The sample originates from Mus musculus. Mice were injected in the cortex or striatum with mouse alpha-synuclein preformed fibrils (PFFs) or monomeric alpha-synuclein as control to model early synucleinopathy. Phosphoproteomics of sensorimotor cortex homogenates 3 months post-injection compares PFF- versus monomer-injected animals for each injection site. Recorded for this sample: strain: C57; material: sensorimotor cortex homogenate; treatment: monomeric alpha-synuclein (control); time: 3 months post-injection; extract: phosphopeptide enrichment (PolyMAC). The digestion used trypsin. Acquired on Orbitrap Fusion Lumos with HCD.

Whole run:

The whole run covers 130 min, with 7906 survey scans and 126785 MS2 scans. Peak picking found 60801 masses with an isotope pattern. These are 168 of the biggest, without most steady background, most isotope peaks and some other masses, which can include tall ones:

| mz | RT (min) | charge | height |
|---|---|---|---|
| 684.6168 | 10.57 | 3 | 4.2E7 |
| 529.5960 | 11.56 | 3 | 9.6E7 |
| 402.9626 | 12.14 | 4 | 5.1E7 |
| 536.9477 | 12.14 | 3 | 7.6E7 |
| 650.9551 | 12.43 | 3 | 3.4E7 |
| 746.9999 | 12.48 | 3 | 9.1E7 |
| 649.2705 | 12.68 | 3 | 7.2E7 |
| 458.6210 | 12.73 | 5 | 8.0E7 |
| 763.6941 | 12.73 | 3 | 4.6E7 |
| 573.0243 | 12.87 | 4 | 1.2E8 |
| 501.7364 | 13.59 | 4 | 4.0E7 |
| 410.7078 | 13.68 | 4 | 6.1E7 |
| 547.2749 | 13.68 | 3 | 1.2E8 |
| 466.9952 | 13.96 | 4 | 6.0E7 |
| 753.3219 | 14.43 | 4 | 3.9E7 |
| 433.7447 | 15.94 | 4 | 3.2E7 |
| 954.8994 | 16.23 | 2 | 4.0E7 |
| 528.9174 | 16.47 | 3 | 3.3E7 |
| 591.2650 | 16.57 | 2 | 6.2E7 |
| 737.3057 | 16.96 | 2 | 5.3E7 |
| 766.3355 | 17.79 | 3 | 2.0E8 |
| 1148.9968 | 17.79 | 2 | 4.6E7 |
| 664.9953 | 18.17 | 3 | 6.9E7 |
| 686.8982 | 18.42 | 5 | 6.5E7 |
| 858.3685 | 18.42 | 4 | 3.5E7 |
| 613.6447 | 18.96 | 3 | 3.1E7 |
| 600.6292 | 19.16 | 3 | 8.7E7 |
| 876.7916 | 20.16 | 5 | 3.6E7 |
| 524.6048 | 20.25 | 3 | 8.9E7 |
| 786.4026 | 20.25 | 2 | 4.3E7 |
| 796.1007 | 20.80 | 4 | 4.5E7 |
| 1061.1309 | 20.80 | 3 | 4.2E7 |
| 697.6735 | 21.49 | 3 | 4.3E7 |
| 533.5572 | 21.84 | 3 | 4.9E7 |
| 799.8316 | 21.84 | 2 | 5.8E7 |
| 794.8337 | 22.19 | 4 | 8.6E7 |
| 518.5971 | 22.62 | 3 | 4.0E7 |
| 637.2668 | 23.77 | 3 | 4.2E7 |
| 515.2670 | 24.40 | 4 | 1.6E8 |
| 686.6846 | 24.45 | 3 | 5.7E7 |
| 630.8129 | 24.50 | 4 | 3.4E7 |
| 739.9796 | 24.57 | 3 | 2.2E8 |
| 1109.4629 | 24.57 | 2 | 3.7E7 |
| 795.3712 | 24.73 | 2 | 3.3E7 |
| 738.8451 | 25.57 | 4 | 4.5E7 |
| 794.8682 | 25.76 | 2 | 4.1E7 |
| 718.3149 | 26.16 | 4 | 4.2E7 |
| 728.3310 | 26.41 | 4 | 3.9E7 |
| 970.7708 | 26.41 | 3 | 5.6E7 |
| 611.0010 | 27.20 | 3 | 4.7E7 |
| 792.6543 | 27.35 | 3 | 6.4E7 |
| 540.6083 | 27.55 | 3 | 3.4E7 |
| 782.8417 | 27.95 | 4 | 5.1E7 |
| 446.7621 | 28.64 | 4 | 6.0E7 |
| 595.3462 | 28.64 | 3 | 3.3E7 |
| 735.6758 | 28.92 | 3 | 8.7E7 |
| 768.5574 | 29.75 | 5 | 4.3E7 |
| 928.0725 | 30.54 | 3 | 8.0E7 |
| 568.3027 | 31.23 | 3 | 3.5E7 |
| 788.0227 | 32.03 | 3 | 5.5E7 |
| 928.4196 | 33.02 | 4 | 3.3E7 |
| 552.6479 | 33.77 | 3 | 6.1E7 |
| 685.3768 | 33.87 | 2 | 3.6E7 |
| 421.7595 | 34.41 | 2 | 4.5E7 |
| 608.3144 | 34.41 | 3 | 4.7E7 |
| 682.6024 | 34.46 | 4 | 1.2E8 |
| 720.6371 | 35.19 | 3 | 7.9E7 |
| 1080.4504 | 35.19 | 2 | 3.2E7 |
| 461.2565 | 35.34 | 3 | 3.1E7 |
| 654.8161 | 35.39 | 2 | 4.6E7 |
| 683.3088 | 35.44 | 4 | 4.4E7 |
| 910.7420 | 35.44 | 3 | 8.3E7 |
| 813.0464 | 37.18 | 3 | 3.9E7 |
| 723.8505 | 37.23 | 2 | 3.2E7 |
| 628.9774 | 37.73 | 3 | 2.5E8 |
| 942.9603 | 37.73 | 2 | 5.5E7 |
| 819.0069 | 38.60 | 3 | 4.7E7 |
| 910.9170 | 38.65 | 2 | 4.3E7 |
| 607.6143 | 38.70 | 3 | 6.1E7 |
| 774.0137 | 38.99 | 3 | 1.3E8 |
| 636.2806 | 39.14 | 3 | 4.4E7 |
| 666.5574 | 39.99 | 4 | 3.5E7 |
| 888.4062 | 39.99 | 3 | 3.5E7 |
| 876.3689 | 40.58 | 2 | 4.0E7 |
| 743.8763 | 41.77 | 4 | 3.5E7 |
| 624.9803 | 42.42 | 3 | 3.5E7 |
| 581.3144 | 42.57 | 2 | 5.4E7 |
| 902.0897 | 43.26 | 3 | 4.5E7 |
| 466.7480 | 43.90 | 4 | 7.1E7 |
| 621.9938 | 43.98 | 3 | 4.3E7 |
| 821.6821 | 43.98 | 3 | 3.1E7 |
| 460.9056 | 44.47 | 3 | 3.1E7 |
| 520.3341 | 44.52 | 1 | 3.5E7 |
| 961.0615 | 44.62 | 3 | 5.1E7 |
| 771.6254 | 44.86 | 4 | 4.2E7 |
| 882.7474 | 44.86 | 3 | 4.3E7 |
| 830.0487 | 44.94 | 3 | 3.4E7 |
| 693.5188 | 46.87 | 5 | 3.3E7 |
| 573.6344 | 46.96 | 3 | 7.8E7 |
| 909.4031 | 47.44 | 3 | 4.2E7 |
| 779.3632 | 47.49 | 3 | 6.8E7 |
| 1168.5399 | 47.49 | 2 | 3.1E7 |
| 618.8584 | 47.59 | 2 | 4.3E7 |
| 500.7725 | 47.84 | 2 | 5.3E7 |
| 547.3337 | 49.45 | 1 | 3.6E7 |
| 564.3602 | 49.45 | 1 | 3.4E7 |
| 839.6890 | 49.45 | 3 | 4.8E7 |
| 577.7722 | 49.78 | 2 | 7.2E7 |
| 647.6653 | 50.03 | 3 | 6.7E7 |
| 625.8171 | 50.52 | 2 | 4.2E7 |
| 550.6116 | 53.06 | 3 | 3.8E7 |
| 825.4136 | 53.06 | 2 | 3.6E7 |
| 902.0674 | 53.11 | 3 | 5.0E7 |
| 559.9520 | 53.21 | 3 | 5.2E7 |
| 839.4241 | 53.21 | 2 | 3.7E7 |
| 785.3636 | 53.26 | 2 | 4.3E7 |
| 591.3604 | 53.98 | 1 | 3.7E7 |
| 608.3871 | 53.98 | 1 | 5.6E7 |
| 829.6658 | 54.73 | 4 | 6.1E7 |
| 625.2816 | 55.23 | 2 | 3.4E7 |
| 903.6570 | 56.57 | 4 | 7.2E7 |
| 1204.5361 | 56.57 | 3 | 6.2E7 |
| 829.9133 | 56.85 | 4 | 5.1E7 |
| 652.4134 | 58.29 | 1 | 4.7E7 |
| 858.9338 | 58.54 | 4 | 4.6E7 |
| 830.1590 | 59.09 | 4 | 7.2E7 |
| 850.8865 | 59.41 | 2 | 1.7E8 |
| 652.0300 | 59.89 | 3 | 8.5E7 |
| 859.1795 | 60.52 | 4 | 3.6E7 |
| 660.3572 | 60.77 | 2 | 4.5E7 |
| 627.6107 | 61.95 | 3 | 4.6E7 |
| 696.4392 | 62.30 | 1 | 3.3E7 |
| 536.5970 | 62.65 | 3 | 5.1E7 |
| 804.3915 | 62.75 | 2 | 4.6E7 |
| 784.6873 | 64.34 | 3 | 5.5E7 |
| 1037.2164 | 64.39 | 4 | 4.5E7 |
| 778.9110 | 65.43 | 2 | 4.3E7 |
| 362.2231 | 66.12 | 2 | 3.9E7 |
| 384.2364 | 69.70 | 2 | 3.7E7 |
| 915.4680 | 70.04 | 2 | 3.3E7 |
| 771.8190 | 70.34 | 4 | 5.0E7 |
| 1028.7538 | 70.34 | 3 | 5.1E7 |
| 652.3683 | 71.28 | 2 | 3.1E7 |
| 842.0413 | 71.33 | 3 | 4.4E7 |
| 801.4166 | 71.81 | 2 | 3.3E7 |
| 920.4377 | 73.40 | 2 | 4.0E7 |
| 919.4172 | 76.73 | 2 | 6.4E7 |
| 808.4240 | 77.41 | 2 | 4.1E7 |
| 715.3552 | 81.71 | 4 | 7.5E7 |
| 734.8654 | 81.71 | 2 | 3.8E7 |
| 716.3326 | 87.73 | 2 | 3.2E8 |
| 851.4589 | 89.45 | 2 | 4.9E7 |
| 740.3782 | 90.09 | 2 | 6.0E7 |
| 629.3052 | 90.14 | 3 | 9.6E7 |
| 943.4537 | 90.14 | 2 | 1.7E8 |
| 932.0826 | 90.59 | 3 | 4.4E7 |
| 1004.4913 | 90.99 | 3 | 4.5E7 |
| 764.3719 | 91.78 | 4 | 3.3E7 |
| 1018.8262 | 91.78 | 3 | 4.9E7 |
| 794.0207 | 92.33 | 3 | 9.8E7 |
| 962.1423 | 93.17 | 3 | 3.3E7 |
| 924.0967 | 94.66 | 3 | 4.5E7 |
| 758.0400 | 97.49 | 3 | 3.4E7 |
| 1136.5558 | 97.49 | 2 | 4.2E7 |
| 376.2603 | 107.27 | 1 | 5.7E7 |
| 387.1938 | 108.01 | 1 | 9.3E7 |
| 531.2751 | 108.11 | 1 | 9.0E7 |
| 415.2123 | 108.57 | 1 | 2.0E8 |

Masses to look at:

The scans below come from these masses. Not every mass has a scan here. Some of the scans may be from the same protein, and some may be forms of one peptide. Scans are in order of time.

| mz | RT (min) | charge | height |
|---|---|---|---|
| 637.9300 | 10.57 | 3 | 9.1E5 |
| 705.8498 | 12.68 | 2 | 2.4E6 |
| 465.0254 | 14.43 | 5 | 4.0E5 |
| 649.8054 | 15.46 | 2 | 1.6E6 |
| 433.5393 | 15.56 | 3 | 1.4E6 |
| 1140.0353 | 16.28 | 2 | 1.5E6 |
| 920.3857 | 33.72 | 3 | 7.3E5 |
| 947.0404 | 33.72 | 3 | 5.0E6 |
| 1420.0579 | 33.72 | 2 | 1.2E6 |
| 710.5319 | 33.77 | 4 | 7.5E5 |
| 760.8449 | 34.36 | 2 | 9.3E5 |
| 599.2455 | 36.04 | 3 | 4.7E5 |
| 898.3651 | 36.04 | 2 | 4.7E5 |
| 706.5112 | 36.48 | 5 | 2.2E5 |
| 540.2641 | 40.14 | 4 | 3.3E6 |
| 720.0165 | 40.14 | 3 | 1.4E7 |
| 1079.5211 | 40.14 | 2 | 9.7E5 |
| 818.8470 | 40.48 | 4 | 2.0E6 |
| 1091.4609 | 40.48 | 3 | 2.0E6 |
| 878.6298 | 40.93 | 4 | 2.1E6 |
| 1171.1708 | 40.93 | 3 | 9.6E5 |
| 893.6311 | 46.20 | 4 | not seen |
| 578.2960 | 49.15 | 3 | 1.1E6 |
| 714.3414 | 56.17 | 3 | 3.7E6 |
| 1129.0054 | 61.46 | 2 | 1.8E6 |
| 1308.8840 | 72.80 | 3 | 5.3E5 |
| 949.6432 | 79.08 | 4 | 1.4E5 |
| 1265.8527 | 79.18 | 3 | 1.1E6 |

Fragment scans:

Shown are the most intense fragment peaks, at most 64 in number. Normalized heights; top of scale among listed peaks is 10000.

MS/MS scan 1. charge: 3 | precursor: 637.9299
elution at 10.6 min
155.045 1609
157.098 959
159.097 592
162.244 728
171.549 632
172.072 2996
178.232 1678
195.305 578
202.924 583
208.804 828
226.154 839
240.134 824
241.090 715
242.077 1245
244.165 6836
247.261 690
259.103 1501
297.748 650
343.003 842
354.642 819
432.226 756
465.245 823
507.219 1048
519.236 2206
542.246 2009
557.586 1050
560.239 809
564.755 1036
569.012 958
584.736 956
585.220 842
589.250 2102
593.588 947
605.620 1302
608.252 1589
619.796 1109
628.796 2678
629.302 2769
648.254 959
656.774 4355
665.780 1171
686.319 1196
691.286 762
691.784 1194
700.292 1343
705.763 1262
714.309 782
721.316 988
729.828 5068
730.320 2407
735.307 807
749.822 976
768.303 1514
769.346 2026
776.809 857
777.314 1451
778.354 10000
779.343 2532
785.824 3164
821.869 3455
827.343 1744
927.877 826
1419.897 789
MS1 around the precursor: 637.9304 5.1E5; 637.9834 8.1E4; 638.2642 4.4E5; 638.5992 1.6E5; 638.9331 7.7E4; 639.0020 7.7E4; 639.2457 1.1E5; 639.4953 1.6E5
Peptide call: GNSPSDES[Phospho]EERERDPK - 99%
Protein: Astrotactin-1 (Astn1, Q61137)
Peak assignments: b2-NH3 (155.045), b2 (172.072), y2-H2O (226.154), b3-H2O (241.090), b3-NH3 (242.077), y2 (244.165), b3 (259.103), y7++ (465.245), y10-H3PO4++ (628.796), y10-H3PO4++ isotope (629.302), y12-H3PO4++ (729.828), y13-H3PO4++ (778.354), b14-H3PO4++ (785.824), y14-H3PO4++ (821.869), y13++ (827.343), y15++ (927.877)

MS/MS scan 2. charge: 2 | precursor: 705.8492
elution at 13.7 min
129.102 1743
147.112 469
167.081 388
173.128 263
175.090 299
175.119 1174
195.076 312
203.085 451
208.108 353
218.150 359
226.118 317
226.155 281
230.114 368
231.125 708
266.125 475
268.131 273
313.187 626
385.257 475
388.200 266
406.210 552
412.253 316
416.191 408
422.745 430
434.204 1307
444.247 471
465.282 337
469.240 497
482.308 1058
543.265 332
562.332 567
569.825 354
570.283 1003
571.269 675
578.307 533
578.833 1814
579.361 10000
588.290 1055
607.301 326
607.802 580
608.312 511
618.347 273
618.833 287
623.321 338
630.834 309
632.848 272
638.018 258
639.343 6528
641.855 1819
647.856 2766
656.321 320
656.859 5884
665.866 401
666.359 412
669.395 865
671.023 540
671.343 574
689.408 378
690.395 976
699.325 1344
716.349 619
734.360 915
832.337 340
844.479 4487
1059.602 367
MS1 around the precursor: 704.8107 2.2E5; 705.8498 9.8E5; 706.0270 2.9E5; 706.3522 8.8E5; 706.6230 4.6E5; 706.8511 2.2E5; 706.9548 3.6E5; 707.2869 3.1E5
Peptide call: S[Phospho]SPSKHQPPPIR - 50%; or SS[Phospho]PSKHQPPPIR - 45%
Same sequence; the site is what is uncertain.
Protein: Dihydropyrimidinase-related protein 1 (Crmp1, P97427)
Peak assignments (best match): y1 (175.119), QP internal (226.118), HQ internal (266.125), PSK internal (313.187), y3 (385.257), y7++ (422.745), y4-NH3 (465.282), b5-H3PO4 (469.240), y4 (482.308), y5-NH3 (562.332), y10-H2O++ (569.825), PSKHQ internal (578.307), y10++ (578.833), y5 (579.361), p-H3PO4++ (656.859), y6-NH3 (690.395), b7-H3PO4 (734.360), b7 (832.337), y7 (844.479), y9 (1059.602)

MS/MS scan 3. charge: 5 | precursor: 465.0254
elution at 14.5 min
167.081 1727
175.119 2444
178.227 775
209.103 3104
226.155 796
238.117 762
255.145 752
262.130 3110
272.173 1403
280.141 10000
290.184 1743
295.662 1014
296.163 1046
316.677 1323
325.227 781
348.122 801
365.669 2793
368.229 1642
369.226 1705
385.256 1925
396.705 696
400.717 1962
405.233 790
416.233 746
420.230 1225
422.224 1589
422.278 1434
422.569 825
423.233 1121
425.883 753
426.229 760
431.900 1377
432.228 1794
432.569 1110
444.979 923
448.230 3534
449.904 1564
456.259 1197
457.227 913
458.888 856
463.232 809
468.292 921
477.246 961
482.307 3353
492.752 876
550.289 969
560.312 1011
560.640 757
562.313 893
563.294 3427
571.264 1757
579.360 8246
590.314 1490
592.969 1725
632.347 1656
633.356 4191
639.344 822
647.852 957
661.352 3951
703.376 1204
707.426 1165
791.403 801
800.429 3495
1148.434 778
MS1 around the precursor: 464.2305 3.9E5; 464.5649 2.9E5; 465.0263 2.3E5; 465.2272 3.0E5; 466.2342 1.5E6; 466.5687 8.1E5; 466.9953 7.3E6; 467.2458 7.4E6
Peptide call: HAAPAPSAKS[Phospho]S[Phospho]PSKHQPPPIR - 25%; or HAAPAPSAKSS[Phospho]PS[Phospho]KHQPPPIR - 25%; or HAAPAPS[Phospho]AKSS[Phospho]PSKHQPPPIR - 15%; or HAAPAPSAKS[Phospho]SPS[Phospho]KHQPPPIR - 10%
Same sequence; the site is what is uncertain.
Protein: Dihydropyrimidinase-related protein 1 (Crmp1, P97427), if the peptide is right
Peak assignments (best match): y1 (175.119), b2 (209.103), b3-H2O (262.130), b3 (280.141), y5++ (290.184), y3-NH3 (368.229), y3 (385.256), b5 (448.230), y4 (482.307), y5 (579.360), y6 (707.426)

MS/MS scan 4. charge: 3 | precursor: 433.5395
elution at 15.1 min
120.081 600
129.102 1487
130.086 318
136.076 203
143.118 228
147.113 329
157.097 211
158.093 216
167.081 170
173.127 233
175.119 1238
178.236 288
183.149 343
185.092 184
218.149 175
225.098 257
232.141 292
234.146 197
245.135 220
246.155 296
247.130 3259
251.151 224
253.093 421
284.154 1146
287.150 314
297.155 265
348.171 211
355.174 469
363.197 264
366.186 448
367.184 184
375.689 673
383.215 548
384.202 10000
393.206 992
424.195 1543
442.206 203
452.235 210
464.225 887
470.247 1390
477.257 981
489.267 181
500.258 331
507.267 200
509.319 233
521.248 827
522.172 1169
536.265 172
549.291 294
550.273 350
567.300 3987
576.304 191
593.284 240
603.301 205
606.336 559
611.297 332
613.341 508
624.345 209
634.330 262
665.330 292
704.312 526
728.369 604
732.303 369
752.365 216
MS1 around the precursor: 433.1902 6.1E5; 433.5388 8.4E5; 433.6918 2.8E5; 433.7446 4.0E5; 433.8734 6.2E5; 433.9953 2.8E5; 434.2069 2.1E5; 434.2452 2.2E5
Peptide call: [Gln->pyro-Glu]-QSRS[Phospho]PLPSHAR - 98%
Protein: Isoform 4 of Myelin basic protein (Mbp, P04370-4)
Peak assignments: y1-NH3 (158.093), y1 (175.119), y2 (246.155), y5++ (284.154), b3 (355.174), y3-NH3 (366.186), y3 (383.215), b4-H3PO4 (424.195), y4-H2O (452.235), y4 (470.247), b5-H3PO4 (521.248), b4 (522.172), y5-H2O (549.291), y5-NH3 (550.273), y5 (567.300), b6-H3PO4 (634.330), a6 (704.312), b6 (732.303)

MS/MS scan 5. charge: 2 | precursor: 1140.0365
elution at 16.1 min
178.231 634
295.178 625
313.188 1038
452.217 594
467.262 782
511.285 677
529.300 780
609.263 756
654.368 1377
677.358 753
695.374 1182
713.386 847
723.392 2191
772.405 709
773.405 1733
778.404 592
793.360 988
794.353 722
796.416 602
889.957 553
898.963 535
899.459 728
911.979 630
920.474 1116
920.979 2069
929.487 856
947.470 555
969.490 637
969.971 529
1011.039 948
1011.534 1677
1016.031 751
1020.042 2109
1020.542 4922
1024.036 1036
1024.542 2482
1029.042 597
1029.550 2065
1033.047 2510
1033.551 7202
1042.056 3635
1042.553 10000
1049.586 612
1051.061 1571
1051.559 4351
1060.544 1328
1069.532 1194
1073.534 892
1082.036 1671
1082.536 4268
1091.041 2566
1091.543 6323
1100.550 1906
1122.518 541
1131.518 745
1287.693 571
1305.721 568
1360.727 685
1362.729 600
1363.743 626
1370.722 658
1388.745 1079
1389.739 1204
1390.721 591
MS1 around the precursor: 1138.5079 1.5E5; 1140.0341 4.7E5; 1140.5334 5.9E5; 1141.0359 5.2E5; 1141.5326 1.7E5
Peptide call: AQGQIRS[Phospho]PTKTHT[Phospho]PSPTSPK - 40%; or AQGQIRS[Phospho]PTKTHTPS[Phospho]PTSPK - 20%; or AQGQIRS[Phospho]PTKTHTPSPTS[Phospho]PK - 20%
Same sequence; the site is what is uncertain.
Protein: Adenylyl cyclase-associated protein 2 (Cap2, Q9CYT6)
Peak assignments (best match): y3-H2O (313.188), y5-H2O (511.285), y5 (529.300), b6 (654.368), y7-H2O (695.374), y7 (713.386), b7-H3PO4 (723.392), y8-H3PO4 (796.416), y16-H3PO4++ (898.963), y16-H3PO4++ isotope (899.459), b10-H3PO4 (1049.586), p-H3PO4++ (1091.041), p-H3PO4++ isotope (1091.543), p-NH3++ (1131.518), b12-H3PO4 (1287.693), y13-H3PO4 (1360.727)

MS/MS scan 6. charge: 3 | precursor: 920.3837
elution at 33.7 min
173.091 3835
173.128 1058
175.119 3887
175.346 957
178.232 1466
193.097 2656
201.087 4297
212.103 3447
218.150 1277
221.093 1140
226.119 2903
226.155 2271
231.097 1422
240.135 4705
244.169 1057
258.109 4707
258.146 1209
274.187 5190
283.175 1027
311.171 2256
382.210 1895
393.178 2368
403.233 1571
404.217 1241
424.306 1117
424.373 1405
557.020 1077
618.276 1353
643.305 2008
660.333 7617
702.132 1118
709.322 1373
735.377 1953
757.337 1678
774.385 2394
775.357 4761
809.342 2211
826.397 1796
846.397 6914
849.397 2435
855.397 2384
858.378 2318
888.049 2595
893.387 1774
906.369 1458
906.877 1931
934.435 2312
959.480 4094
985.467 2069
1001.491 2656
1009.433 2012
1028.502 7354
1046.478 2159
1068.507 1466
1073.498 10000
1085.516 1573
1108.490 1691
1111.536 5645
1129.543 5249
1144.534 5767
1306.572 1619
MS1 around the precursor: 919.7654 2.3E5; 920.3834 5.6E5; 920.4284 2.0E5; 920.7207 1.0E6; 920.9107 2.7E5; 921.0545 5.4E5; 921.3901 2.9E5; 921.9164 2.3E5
Peptide call: AEGYEKTDDVS[Phospho]EKTS[Phospho]LADQEEVR - 65%; or AEGYEKT[Phospho]DDVSEKTS[Phospho]LADQEEVR - 25%
Same sequence; the site is what is uncertain.
Protein: Phospholipid-transporting ATPase IA (Atp8a1, P70704)
Peak assignments (best match): a2 (173.091), y1 (175.119), b2 (201.087), b3 (258.109), y2 (274.187), y3 (403.233), y5-NH3 (643.305), y5 (660.333), y6 (775.357), y7 (846.397), y8 (959.480), y9-H3PO4 (1028.502), b10 (1108.490), y10-H3PO4 (1129.543)

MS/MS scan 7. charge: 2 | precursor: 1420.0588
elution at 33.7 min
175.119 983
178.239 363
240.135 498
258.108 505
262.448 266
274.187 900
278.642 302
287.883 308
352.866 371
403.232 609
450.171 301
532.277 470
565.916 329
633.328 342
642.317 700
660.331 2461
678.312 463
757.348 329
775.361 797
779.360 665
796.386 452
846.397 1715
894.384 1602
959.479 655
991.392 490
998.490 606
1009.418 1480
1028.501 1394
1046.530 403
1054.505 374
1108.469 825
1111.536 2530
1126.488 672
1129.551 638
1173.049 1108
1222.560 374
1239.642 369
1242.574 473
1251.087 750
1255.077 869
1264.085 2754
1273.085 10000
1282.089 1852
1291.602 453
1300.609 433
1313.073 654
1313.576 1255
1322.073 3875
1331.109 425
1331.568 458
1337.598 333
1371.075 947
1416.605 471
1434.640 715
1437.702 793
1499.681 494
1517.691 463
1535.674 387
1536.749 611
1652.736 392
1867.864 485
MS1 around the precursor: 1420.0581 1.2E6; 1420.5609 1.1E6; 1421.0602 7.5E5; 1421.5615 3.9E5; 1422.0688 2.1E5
Peptide call: AEGYEKTDDVS[Phospho]EKT[Phospho]S[Phospho]LADQEEVR - 95%
Protein: Phospholipid-transporting ATPase IA (Atp8a1, P70704)
Peak assignments: y1 (175.119), b3 (258.108), y2 (274.187), y3 (403.232), y4 (532.277), y5-H2O (642.317), y5 (660.331), b6 (678.312), y6-H2O (757.348), y6 (775.361), b7 (779.360), y7 (846.397), b8 (894.384), y8 (959.479), b9-H2O (991.392), b9 (1009.418), y9-H3PO4 (1028.501), b10 (1108.469), y9 (1126.488), y11-H3PO4 (1337.598), p-H3PO4++ (1371.075), b13-H3PO4 (1434.640)

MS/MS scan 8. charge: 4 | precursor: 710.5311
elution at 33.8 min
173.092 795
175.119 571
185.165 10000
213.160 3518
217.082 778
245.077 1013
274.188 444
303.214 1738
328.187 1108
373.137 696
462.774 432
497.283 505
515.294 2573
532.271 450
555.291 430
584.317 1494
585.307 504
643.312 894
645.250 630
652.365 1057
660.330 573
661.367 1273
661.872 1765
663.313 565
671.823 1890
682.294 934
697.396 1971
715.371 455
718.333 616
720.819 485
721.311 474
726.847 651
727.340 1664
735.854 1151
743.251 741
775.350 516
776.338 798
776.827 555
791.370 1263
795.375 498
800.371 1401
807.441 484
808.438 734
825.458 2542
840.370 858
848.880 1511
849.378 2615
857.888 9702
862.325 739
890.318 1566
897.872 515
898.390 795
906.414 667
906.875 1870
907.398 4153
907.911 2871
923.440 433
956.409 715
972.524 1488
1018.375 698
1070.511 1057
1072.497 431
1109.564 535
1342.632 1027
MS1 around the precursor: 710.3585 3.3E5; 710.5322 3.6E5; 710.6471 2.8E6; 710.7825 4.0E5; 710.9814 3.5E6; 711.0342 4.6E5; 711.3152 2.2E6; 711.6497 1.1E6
Peptide call: AEGYEKT[Phospho]DDVS[Phospho]EKTS[Phospho]LADQEEVR - 10%; or AEGYEKTDDVS[Phospho]EKT[Phospho]S[Phospho]LADQEEVR - 10%; or AEGY[Phospho]EKTDDVS[Phospho]EKTS[Phospho]LADQEEVR - 5%; or AEGYEKT[Phospho]DDVS[Phospho]EKT[Phospho]SLADQEEVR - 5%
Same sequence; the site is what is uncertain.
Protein: Phospholipid-transporting ATPase IA (Atp8a1, P70704), if the peptide is right
Peak assignments (best match): a2 (173.092), y1 (175.119), y2 (274.188), y4 (532.271), y5-NH3 (643.312), y5 (660.330), y6 (775.350)

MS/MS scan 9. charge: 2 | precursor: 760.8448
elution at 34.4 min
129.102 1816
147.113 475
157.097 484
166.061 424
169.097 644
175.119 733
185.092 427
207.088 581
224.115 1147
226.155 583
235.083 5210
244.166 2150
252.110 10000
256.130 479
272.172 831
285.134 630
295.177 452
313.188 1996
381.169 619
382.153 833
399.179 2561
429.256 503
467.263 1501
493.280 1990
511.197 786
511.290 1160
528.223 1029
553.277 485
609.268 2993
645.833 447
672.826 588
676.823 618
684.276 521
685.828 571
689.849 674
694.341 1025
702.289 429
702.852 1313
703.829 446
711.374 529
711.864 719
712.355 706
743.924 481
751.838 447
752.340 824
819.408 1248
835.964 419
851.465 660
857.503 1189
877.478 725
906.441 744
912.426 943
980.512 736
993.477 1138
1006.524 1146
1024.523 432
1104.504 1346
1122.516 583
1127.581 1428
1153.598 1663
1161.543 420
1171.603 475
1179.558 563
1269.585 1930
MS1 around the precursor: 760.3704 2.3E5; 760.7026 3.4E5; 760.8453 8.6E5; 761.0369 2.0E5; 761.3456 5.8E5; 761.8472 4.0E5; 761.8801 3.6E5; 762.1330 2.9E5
Peptide call: NHFESSPLPTS[Phospho]PK - 98%
Protein: Potassium voltage-gated channel subfamily B member 1 (Kcnb1, Q03717)
Peak assignments: y1-H2O (129.102), y1 (147.113), SP-CO internal (157.097), SP internal (185.092), a2 (224.115), y2-H2O (226.155), b2-NH3 (235.083), y2 (244.166), b2 (252.110), HF internal (285.134), y3-H3PO4 (313.188), b3-H2O (381.169), b3-NH3 (382.153), b3 (399.179), b4-NH3 (511.197), y5-H3PO4 (511.290), b4 (528.223), y5 (609.268), b6-H2O (684.276), b6 (702.289), y12++ (703.829), p-H3PO4++ (711.864), p-H2O++ (751.838), p-NH3++ (752.340), y7 (819.408), y8 (906.441), b8 (912.426), y9 (993.477), y10-H2O (1104.504), y10 (1122.516), y11-H3PO4 (1171.603), b11-H3PO4 (1179.558), y11 (1269.585)

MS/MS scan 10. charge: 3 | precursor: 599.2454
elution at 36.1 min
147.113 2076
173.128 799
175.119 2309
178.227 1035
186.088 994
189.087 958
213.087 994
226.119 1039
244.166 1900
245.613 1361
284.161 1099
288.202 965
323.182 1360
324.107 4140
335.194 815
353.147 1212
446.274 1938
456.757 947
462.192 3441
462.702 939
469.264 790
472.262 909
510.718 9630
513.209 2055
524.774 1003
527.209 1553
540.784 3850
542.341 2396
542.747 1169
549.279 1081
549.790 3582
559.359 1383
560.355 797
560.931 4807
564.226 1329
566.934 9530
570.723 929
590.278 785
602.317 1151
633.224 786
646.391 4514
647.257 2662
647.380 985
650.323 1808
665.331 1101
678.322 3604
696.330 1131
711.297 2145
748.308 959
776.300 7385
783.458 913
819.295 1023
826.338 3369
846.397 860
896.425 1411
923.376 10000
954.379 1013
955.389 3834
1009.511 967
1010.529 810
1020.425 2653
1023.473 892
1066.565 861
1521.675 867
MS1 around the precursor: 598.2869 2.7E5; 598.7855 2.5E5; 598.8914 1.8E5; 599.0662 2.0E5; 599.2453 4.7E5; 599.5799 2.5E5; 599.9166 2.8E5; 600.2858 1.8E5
Peptide call: RS[Phospho]PPEEPPDFC[Carbamidomethyl]C[Carbamidomethyl]PK - 99%
Protein: NF-kappa-B essential modulator (Ikbkg, O88522)
Peak assignments: y1 (147.113), PD internal (213.087), y2 (244.166), b3-H3PO4 (323.182), b2 (324.107), y7++ (462.192), y8++ (510.718), b5-H3PO4 (549.279), y4 (564.226), b5 (647.257), b6-H3PO4 (678.322), y5 (711.297), a6 (748.308), b6 (776.300), y7 (923.376), y8 (1020.425)

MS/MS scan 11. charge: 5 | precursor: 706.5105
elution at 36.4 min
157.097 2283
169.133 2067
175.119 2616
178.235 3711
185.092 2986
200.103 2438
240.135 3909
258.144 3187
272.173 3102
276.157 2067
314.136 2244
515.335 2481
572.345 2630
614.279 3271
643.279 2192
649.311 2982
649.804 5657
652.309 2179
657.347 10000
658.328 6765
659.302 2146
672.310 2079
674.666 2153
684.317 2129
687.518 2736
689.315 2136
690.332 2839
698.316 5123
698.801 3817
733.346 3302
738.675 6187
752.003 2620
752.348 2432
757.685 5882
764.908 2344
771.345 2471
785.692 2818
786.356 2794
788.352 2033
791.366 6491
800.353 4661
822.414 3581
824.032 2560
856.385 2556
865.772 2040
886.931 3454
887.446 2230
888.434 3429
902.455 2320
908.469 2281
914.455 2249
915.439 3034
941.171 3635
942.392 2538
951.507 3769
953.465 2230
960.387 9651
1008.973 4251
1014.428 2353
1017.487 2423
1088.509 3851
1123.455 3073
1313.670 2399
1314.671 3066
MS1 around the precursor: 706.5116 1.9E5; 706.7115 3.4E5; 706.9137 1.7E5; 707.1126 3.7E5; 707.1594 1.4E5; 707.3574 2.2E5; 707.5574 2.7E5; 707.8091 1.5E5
Peptide call: QKSDAEEDGVT[Phospho]GSQDEEDSKPKAEEDEILNR - 50%; or QKSDAEEDGVTGS[Phospho]QDEEDSKPKAEEDEILNR - 40%
Same sequence; the site is what is uncertain.
Protein: Calnexin (Canx, P35564)
Peak assignments (best match): y1 (175.119), b2-NH3 (240.135), y4 (515.335), y11++ (657.347), b6 (659.302), y13++ (764.908), b7 (788.352), y14++ (822.414), y21+++ (824.032), y15++ (886.931), y7 (888.434), b9-H2O (942.392), b9 (960.387), y17++ (1008.973), y8 (1017.487), y9 (1088.509), y11 (1313.670), y11 isotope (1314.671)

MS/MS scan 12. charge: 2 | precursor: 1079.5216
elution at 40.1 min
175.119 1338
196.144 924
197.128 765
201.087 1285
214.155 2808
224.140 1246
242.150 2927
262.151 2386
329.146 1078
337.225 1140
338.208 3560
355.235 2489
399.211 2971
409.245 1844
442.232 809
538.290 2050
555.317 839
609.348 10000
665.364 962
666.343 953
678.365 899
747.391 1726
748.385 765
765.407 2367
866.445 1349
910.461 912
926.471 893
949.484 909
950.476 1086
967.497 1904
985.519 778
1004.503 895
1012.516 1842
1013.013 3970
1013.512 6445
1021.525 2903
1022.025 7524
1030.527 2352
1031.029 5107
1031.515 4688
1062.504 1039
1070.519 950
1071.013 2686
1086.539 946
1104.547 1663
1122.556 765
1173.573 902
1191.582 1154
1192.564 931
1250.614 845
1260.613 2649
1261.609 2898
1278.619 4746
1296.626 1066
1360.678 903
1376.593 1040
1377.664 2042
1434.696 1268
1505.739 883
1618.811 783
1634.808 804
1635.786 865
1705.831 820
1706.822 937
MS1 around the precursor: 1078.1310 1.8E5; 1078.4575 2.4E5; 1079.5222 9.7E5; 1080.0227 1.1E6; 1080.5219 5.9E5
Peptide call: QLLAEQVSSHTTSS[Phospho]PLHSR - 98%
Protein: Syntaxin-16 (Stx16, Q8BVI5)
Peak assignments: y1 (175.119), AE internal (201.087), a2 (214.155), b2-H2O (224.140), b2 (242.150), y2 (262.151), AEQ internal (329.146), b3-H2O (337.225), b3-NH3 (338.208), b3 (355.235), y3 (399.211), b4-NH3 (409.245), LAEQ internal (442.232), b5-NH3 (538.290), b5 (555.317), y5 (609.348), b6-H2O (665.364), b6-NH3 (666.343), y6-H3PO4 (678.365), y8-H3PO4 (866.445), y9-H3PO4 (967.497), p-H3PO4++ (1030.527), p-H3PO4++ isotope (1031.029), p-H2O++ (1070.519), p-NH3++ (1071.013), y10-H3PO4 (1104.547), y11-H3PO4 (1191.582), y12 (1376.593), y14-H3PO4 (1505.739), y16-H3PO4 (1705.831), y16-H3PO4 isotope (1706.822)

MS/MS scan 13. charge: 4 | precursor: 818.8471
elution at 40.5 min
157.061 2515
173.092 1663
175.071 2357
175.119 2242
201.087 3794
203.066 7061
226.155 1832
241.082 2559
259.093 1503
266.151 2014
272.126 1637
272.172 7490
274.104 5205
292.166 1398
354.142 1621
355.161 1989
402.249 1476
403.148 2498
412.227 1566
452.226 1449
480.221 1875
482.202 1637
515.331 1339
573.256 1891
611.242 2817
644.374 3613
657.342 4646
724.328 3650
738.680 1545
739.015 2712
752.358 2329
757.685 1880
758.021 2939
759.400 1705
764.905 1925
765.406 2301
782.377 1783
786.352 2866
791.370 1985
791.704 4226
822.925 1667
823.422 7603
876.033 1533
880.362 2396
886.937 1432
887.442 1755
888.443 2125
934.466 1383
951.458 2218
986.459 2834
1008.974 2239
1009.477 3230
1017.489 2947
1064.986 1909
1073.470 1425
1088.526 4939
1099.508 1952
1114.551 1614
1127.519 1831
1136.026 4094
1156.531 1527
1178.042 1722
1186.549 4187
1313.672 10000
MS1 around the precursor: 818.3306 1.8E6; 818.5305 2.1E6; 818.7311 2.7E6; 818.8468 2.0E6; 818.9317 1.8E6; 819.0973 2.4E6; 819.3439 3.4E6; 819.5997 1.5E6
Peptide call: SDAEEDGVTGS[Phospho]QDEEDSKPKAEEDEILNR - 95%
Protein: Calnexin (Canx, P35564)
Peak assignments: a2 (175.071), y1 (175.119), b2 (203.066), DGV internal (272.126), b3 (274.104), y3 (402.249), b4 (403.148), y4 (515.331), y5 (644.374), y11++ (657.342), y6 (759.400), y13++ (764.905), y13++ isotope (765.406), y15++ (886.937), y15++ isotope (887.442), y7 (888.443), y16++ (951.458), y17++ (1008.974), y17++ isotope (1009.477), y8 (1017.489), y9 (1088.526), y20-H3PO4++ (1136.026), y21-H3PO4++ (1186.549), y11 (1313.672)

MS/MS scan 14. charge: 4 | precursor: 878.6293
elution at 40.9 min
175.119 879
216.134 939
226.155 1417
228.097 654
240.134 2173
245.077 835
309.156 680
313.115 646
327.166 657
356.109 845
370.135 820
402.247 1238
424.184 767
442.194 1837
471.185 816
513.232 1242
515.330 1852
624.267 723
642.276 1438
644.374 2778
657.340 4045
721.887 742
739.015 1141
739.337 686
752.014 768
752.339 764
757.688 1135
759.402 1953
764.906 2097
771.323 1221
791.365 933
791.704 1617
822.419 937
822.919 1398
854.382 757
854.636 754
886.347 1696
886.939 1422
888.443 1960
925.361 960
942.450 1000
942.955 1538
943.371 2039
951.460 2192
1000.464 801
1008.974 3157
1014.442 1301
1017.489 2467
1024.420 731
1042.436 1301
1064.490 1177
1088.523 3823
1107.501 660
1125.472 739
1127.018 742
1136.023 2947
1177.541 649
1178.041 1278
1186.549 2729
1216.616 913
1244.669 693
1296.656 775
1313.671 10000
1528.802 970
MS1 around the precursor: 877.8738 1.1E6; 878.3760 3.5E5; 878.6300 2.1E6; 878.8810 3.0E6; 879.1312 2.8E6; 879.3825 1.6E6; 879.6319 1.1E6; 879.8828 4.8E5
Against scan 13, the neutral mass is about 239.13 Da heavier. Recurring here: that scan's y8, y9, y11, y11++, y13++, y15++, y16++ and y17++. Shifted by that mass: that scan's b2 to 442.194 (b4 here), b3 to 513.232 (b5 here), b4 to 642.276 (b6 here).
Peptide call: [Gln->pyro-Glu]-QKSDAEEDGVTGS[Phospho]QDEEDSKPKAEEDEILNR - 95%
Protein: Calnexin (Canx, P35564)
Peak assignments: y1 (175.119), KS internal (216.134), KP internal (226.155), b2 (240.134), ED internal (245.077), b3-H2O (309.156), b3 (327.166), y3 (402.247), b4-H2O (424.184), b4 (442.194), b5 (513.232), y4 (515.330), b6-H2O (624.267), b6 (642.276), y5 (644.374), y11++ (657.340), y6 (759.402), y13++ (764.906), b7 (771.323), y14++ (822.419), y14++ isotope (822.919), b8 (886.347), y15++ (886.939), y7 (888.443), b9-H2O (925.361), y16-H2O++ (942.450), y16-NH3++ (942.955), b9 (943.371), y16++ (951.460), y8-NH3 (1000.464), y17++ (1008.974), a10 (1014.442), y8 (1017.489), b10-H2O (1024.420), b10 (1042.436), y18-NH3++ (1064.490), y9 (1088.523), b11-H2O (1125.472), y20-H3PO4++ (1136.023), y21-H3PO4++ (1186.549), y10 (1216.616), y11-NH3 (1296.656), y11 (1313.671), y13 (1528.802)

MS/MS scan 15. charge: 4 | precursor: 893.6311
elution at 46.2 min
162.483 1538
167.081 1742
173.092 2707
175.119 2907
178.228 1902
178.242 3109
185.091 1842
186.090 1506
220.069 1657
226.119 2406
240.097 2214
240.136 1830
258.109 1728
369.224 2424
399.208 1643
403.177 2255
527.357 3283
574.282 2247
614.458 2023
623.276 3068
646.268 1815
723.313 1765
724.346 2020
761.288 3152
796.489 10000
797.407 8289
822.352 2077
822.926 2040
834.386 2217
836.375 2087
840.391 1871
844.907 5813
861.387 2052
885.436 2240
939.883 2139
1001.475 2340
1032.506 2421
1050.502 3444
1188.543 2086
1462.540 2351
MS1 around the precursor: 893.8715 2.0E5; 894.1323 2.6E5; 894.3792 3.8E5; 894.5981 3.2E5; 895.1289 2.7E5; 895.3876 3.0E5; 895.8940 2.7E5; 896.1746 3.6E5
Peptide call: RMDNEDKQETQS[Phospho]PTMSPLASPPSS[Phospho]PPHYQR - 15%; or RMDNEDKQETQSPTMSPLAS[Phospho]PPSS[Phospho]PPHYQR - 15%; or RMDNEDKQETQSPTMS[Phospho]PLASPPSS[Phospho]PPHYQR - 15%
Same sequence; the site is what is uncertain.
Protein: RalBP1-associated Eps domain-containing protein 2 (Reps2, Q80XA6), if the peptide is right
Peak assignments (best match): y1 (175.119), y6++ (399.208), b3 (403.177), y10-H3PO4++ (574.282), y10++ (623.276), b5 (646.268), b6 (761.288), y6 (797.407)

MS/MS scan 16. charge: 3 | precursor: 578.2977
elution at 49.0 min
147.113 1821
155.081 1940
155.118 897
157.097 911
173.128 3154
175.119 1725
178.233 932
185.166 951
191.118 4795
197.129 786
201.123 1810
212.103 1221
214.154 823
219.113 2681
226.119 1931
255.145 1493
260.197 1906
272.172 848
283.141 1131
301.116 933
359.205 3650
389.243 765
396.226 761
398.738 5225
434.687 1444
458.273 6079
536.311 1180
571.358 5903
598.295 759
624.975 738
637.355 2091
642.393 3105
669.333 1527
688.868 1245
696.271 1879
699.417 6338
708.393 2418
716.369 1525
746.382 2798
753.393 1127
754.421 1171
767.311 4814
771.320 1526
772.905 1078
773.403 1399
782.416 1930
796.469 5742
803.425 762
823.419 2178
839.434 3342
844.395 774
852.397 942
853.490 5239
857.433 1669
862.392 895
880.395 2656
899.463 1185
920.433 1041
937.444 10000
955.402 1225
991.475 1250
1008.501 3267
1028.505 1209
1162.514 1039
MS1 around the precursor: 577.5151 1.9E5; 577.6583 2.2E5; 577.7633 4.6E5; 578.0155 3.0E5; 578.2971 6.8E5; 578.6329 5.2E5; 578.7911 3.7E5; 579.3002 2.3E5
Peptide call: ATRS[Phospho]AEALGPGALVSPR - 50%; or AT[Phospho]RSAEALGPGALVSPR - 45%
Same sequence; the site is what is uncertain.
Protein: Rho GTPase-activating protein 23 (Arhgap23, Q69ZH9)
Peak assignments (best match): b2-H2O (155.081), y1 (175.119), GPG internal (212.103), PGA internal (226.119), y2-NH3 (255.145), y2 (272.172), GPGA internal (283.141), y3 (359.205), y8++ (398.738), y4 (458.273), y5 (571.358), b6-H3PO4 (598.295), y6 (642.393), b7-H3PO4 (669.333), b6 (696.271), y7 (699.417), b7 (767.311), b8-H3PO4 (782.416), y8 (796.469), b9-H3PO4 (839.434), a8 (852.397), y9 (853.490), b8 (880.395)

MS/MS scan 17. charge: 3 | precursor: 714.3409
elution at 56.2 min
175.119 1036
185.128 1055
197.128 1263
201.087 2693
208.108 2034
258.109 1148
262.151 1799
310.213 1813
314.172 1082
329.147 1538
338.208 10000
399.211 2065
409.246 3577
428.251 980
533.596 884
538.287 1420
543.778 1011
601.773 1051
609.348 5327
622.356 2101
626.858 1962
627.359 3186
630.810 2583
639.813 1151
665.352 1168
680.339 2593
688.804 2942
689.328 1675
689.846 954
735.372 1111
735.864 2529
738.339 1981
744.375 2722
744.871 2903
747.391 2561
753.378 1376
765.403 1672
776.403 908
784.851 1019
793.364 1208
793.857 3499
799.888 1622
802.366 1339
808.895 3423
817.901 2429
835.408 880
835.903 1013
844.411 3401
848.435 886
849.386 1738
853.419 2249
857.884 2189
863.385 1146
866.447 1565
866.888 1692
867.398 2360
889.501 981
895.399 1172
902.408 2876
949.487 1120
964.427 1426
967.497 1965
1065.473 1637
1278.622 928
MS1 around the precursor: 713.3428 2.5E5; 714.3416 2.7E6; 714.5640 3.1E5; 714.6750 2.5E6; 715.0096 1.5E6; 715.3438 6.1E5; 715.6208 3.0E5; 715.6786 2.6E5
Against scan 12, the neutral mass is about 17.03 Da lighter. Recurring here: that scan's y1, y2, y3 and y5. Shifted by that mass: that scan's b3 to 338.208, b5 to 538.287.
Peptide call: [Gln->pyro-Glu]-QLLAEQVSSHTTSS[Phospho]PLHSR - 50%; or [Gln->pyro-Glu]-QLLAEQVSSHTT[Phospho]SSPLHSR - 45%
Same sequence; the site is what is uncertain.
Protein: Syntaxin-16 (Stx16, Q8BVI5)
Peak assignments (best match): y1 (175.119), LA internal (185.128), a2 (197.128), AE internal (201.087), EQ internal (258.109), y2 (262.151), a3 (310.213), LAE internal (314.172), AEQ internal (329.147), b3 (338.208), y3 (399.211), b4 (409.246), b5 (538.287), y10++ (601.773), y5 (609.348), b12-H2O++ (630.810), y12++ (688.804), y13++ (738.339), y14-H3PO4++ (753.378), y14-H2O++ (793.364), y14-NH3++ (793.857), y14++ (802.366), y15-H3PO4++ (817.901), y16-H3PO4++ (853.419), y15-H2O++ (857.884), y7 (863.385), y8-H3PO4 (866.447), y15++ (866.888), y16++ (902.408), y8 (964.427), y9-H3PO4 (967.497), y9 (1065.473)

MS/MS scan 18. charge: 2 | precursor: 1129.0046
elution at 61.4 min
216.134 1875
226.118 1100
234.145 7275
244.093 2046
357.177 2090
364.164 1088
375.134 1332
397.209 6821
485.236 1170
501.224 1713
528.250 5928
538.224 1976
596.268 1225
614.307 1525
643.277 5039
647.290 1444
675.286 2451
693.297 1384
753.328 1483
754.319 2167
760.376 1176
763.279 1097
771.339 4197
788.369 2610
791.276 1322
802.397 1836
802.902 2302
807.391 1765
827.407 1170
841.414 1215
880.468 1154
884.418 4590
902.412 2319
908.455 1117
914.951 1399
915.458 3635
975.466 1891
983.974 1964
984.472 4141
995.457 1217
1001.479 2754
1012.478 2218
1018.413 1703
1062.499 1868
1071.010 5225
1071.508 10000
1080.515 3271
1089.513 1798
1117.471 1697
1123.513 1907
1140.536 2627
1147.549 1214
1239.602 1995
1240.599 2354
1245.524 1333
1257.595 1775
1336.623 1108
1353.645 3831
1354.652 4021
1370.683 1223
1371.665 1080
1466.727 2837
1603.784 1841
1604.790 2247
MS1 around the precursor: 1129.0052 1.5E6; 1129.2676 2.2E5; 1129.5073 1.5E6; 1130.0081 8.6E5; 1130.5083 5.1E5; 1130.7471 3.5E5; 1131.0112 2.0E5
Peptide call: SSSS[Phospho]PQHLNVQQLQDMYSK - 50%; or SSS[Phospho]SPQHLNVQQLQDMYSK - 30%; or SS[Phospho]SSPQHLNVQQLQDMYSK - 15%
Same sequence; the site is what is uncertain.
Protein: Potassium voltage-gated channel subfamily B member 1 (Kcnb1, Q03717)
Peak assignments (best match): y2-H2O (216.134), PQ internal (226.118), y2 (234.145), b3-H2O (244.093), LQD internal (357.177), QDM internal (375.134), y3 (397.209), QLQD internal (485.236), y4 (528.250), y5 (643.277), b7-H3PO4 (693.297), y6-H2O (753.328), a7 (763.279), y6 (771.339), b7 (791.276), y13++ (802.397), y13++ isotope (802.902), y7 (884.418), y15++ (914.951), y8-NH3 (995.457), y8 (1012.478), b10 (1117.471), y9-NH3 (1123.513), y9 (1140.536), b11-H3PO4 (1147.549), y10 (1239.602), y10 isotope (1240.599), b11 (1245.524), y11-NH3 (1336.623), y11 (1353.645), y11 isotope (1354.652), y12 (1466.727), y13 (1603.784), y13 isotope (1604.790)

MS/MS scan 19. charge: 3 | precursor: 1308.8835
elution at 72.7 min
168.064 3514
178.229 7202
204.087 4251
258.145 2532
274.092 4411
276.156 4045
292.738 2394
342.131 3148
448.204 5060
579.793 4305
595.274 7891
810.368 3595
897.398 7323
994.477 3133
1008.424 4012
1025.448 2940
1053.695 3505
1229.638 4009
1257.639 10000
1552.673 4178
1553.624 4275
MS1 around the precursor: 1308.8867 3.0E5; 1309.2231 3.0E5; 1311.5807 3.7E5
Peptide call: KC[Carbamidomethyl]TIAGVAYGHVPEPEDYGC[Carbamidomethyl]S[Phospho]PDEWQSSQFGDEK isolated at M+1 - 85%
Protein: Phospholipid-transporting ATPase IA (Atp8a1, P70704)
Peak assignments: y2-H2O (258.145), y2 (276.156), PED internal (342.131), y4 (448.204), b11++ (579.793), y5 (595.274), y7 (810.368), y8 (897.398), b18++ (994.477), y9-NH3 (1008.424), y9 (1025.448), b12 (1257.639), y13 (1552.673)

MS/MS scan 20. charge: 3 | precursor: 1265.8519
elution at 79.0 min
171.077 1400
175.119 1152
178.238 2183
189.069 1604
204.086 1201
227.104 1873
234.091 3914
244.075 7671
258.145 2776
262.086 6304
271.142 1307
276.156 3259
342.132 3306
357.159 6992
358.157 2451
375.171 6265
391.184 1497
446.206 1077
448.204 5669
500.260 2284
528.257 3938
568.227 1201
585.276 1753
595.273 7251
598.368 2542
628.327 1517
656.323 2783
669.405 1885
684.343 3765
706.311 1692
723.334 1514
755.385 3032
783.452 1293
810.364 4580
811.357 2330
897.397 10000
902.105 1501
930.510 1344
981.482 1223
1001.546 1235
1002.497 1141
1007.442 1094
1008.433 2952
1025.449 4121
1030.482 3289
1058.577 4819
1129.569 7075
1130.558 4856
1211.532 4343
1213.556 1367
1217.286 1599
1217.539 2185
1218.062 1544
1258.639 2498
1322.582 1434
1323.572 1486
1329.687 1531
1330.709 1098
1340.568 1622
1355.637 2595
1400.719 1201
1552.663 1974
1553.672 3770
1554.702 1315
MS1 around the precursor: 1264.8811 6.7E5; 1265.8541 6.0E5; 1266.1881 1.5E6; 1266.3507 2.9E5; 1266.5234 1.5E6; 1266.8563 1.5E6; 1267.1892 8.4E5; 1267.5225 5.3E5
Peptide call: C[Carbamidomethyl]TIAGVAYGHVPEPEDYGC[Carbamidomethyl]S[Phospho]PDEWQSSQFGDEK - 99%
Protein: Phospholipid-transporting ATPase IA (Atp8a1, P70704)
Peak assignments: PE internal (227.104), a2 (234.091), b2-H2O (244.075), y2-H2O (258.145), b2 (262.086), y2 (276.156), PED internal (342.132), b3-H2O (357.159), b3 (375.171), y3 (391.184), b4 (446.206), y4 (448.204), PEPED internal (568.227), y5 (595.273), y6-NH3 (706.311), y6 (723.334), y7 (810.364), y14-H3PO4++ (811.357), y8 (897.397), y9-H2O (1007.442), y9-NH3 (1008.433), y9 (1025.449), b10 (1030.482), y10 (1211.532), y11-H2O (1322.582), y11-NH3 (1323.572), y11 (1340.568), b13 (1355.637), y13 (1552.663)

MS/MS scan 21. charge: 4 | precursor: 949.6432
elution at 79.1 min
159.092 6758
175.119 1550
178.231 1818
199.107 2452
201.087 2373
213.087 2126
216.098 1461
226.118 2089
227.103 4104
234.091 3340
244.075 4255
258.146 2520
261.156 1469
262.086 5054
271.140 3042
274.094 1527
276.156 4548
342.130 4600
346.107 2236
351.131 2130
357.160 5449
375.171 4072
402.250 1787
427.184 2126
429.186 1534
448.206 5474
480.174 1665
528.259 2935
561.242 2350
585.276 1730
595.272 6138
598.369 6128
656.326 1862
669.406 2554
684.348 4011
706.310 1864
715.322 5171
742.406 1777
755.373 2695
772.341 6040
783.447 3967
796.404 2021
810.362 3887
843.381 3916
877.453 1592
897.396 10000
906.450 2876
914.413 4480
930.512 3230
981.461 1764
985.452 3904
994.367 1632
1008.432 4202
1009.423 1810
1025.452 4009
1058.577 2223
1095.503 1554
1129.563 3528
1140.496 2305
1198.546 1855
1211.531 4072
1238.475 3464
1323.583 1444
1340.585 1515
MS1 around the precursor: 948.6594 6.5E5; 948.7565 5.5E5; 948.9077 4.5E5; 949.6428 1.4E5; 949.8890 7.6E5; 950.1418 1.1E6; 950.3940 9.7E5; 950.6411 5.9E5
Same neutral mass as scan 20, at another charge and at about the same time. Shared peaks include that scan's y2, y4, y5, y7, y8, y9, y10 and y11.
Peptide call: C[Carbamidomethyl]TIAGVAYGHVPEPEDYGC[Carbamidomethyl]S[Phospho]PDEWQSSQFGDEK - 80%
Protein: Phospholipid-transporting ATPase IA (Atp8a1, P70704), if the peptide is right
Peak assignments: immonium W (159.092), a2 (234.091), b2-H2O (244.075), y2-H2O (258.146), b2 (262.086), y2 (276.156), PED internal (342.130), b3-H2O (357.160), b3 (375.171), AYGH internal (429.186), y4 (448.206), y5 (595.272), y6-NH3 (706.310), y7 (810.362), y8 (897.396), y9-NH3 (1008.432), y9 (1025.452), b11 (1129.563), y10 (1211.531), y11 (1340.585)

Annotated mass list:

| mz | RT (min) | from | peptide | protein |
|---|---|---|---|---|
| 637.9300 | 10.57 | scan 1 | GNSPSDES[Phospho]EERERDPK | Astn1 |
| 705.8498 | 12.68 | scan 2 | S[Phospho]SPSKHQPPPIR (site uncertain) | Crmp1 |
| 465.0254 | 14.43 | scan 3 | HAAPAPSAKS[Phospho]S[Phospho]PSKHQPPPIR (only a guess) | Crmp1, if the peptide is right |
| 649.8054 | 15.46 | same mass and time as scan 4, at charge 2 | [Gln->pyro-Glu]-QSRS[Phospho]PLPSHAR | Mbp |
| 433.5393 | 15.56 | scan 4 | [Gln->pyro-Glu]-QSRS[Phospho]PLPSHAR | Mbp |
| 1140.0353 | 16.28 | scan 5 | AQGQIRS[Phospho]PTKTHT[Phospho]PSPTSPK (site uncertain) | Cap2 |
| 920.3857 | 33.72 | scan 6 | AEGYEKTDDVS[Phospho]EKTS[Phospho]LADQEEVR (site uncertain) | Atp8a1 |
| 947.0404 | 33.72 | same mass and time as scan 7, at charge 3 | AEGYEKTDDVS[Phospho]EKT[Phospho]S[Phospho]LADQEEVR | Atp8a1 |
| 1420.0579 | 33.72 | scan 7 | AEGYEKTDDVS[Phospho]EKT[Phospho]S[Phospho]LADQEEVR | Atp8a1 |
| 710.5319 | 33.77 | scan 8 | AEGYEKT[Phospho]DDVS[Phospho]EKTS[Phospho]LADQEEVR (only a guess) | Atp8a1, if the peptide is right |
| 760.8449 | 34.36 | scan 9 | NHFESSPLPTS[Phospho]PK | Kcnb1 |
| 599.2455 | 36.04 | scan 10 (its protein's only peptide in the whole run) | RS[Phospho]PPEEPPDFC[Carbamidomethyl]C[Carbamidomethyl]PK | Ikbkg (rests on one peptide) |
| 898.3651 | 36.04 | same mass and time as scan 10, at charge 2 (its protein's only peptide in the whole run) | RS[Phospho]PPEEPPDFC[Carbamidomethyl]C[Carbamidomethyl]PK | Ikbkg (rests on one peptide) |
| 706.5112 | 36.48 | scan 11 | QKSDAEEDGVT[Phospho]GSQDEEDSKPKAEEDEILNR (site uncertain) | Canx |
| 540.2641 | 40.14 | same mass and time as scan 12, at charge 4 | QLLAEQVSSHTTSS[Phospho]PLHSR | Stx16 |
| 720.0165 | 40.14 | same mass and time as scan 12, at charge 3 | QLLAEQVSSHTTSS[Phospho]PLHSR | Stx16 |
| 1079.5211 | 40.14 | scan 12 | QLLAEQVSSHTTSS[Phospho]PLHSR | Stx16 |
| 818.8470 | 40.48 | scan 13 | SDAEEDGVTGS[Phospho]QDEEDSKPKAEEDEILNR | Canx |
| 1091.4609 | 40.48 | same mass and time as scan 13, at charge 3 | SDAEEDGVTGS[Phospho]QDEEDSKPKAEEDEILNR | Canx |
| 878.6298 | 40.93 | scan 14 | [Gln->pyro-Glu]-QKSDAEEDGVTGS[Phospho]QDEEDSKPKAEEDEILNR | Canx |
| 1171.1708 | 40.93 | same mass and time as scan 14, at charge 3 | [Gln->pyro-Glu]-QKSDAEEDGVTGS[Phospho]QDEEDSKPKAEEDEILNR | Canx |
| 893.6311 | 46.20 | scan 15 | RMDNEDKQETQS[Phospho]PTMSPLASPPSS[Phospho]PPHYQR (only a guess) | Reps2, if the peptide is right |
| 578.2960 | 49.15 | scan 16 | ATRS[Phospho]AEALGPGALVSPR (site uncertain) | Arhgap23 |
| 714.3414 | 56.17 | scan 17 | [Gln->pyro-Glu]-QLLAEQVSSHTTSS[Phospho]PLHSR (site uncertain) | Stx16 |
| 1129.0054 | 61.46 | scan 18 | SSSS[Phospho]PQHLNVQQLQDMYSK (site uncertain) | Kcnb1 |
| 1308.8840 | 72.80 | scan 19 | KC[Carbamidomethyl]TIAGVAYGHVPEPEDYGC[Carbamidomethyl]S[Phospho]PDEWQSSQFGDEK isolated at M+1 | Atp8a1 |
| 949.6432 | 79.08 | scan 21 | C[Carbamidomethyl]TIAGVAYGHVPEPEDYGC[Carbamidomethyl]S[Phospho]PDEWQSSQFGDEK (uncertain) | Atp8a1, if the peptide is right |
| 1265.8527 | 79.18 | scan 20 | C[Carbamidomethyl]TIAGVAYGHVPEPEDYGC[Carbamidomethyl]S[Phospho]PDEWQSSQFGDEK | Atp8a1 |

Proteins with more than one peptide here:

- Scans 6, 7, 19 and 20: 3 peptides of Phospholipid-transporting ATPase IA (Atp8a1, P70704). These scans cover residues 15-37 and 423-456 of its 1164 residues. Scans 8 and 21 may belong here too.
- Scans 9 and 18: 2 peptides of Potassium voltage-gated channel subfamily B member 1 (Kcnb1, Q03717). These scans cover residues 517-535 and 794-806 of its 857 residues.
- Scans 11, 13 and 14: 2 peptides of Calnexin (Canx, P35564). These scans cover residues 551-581 of its 591 residues.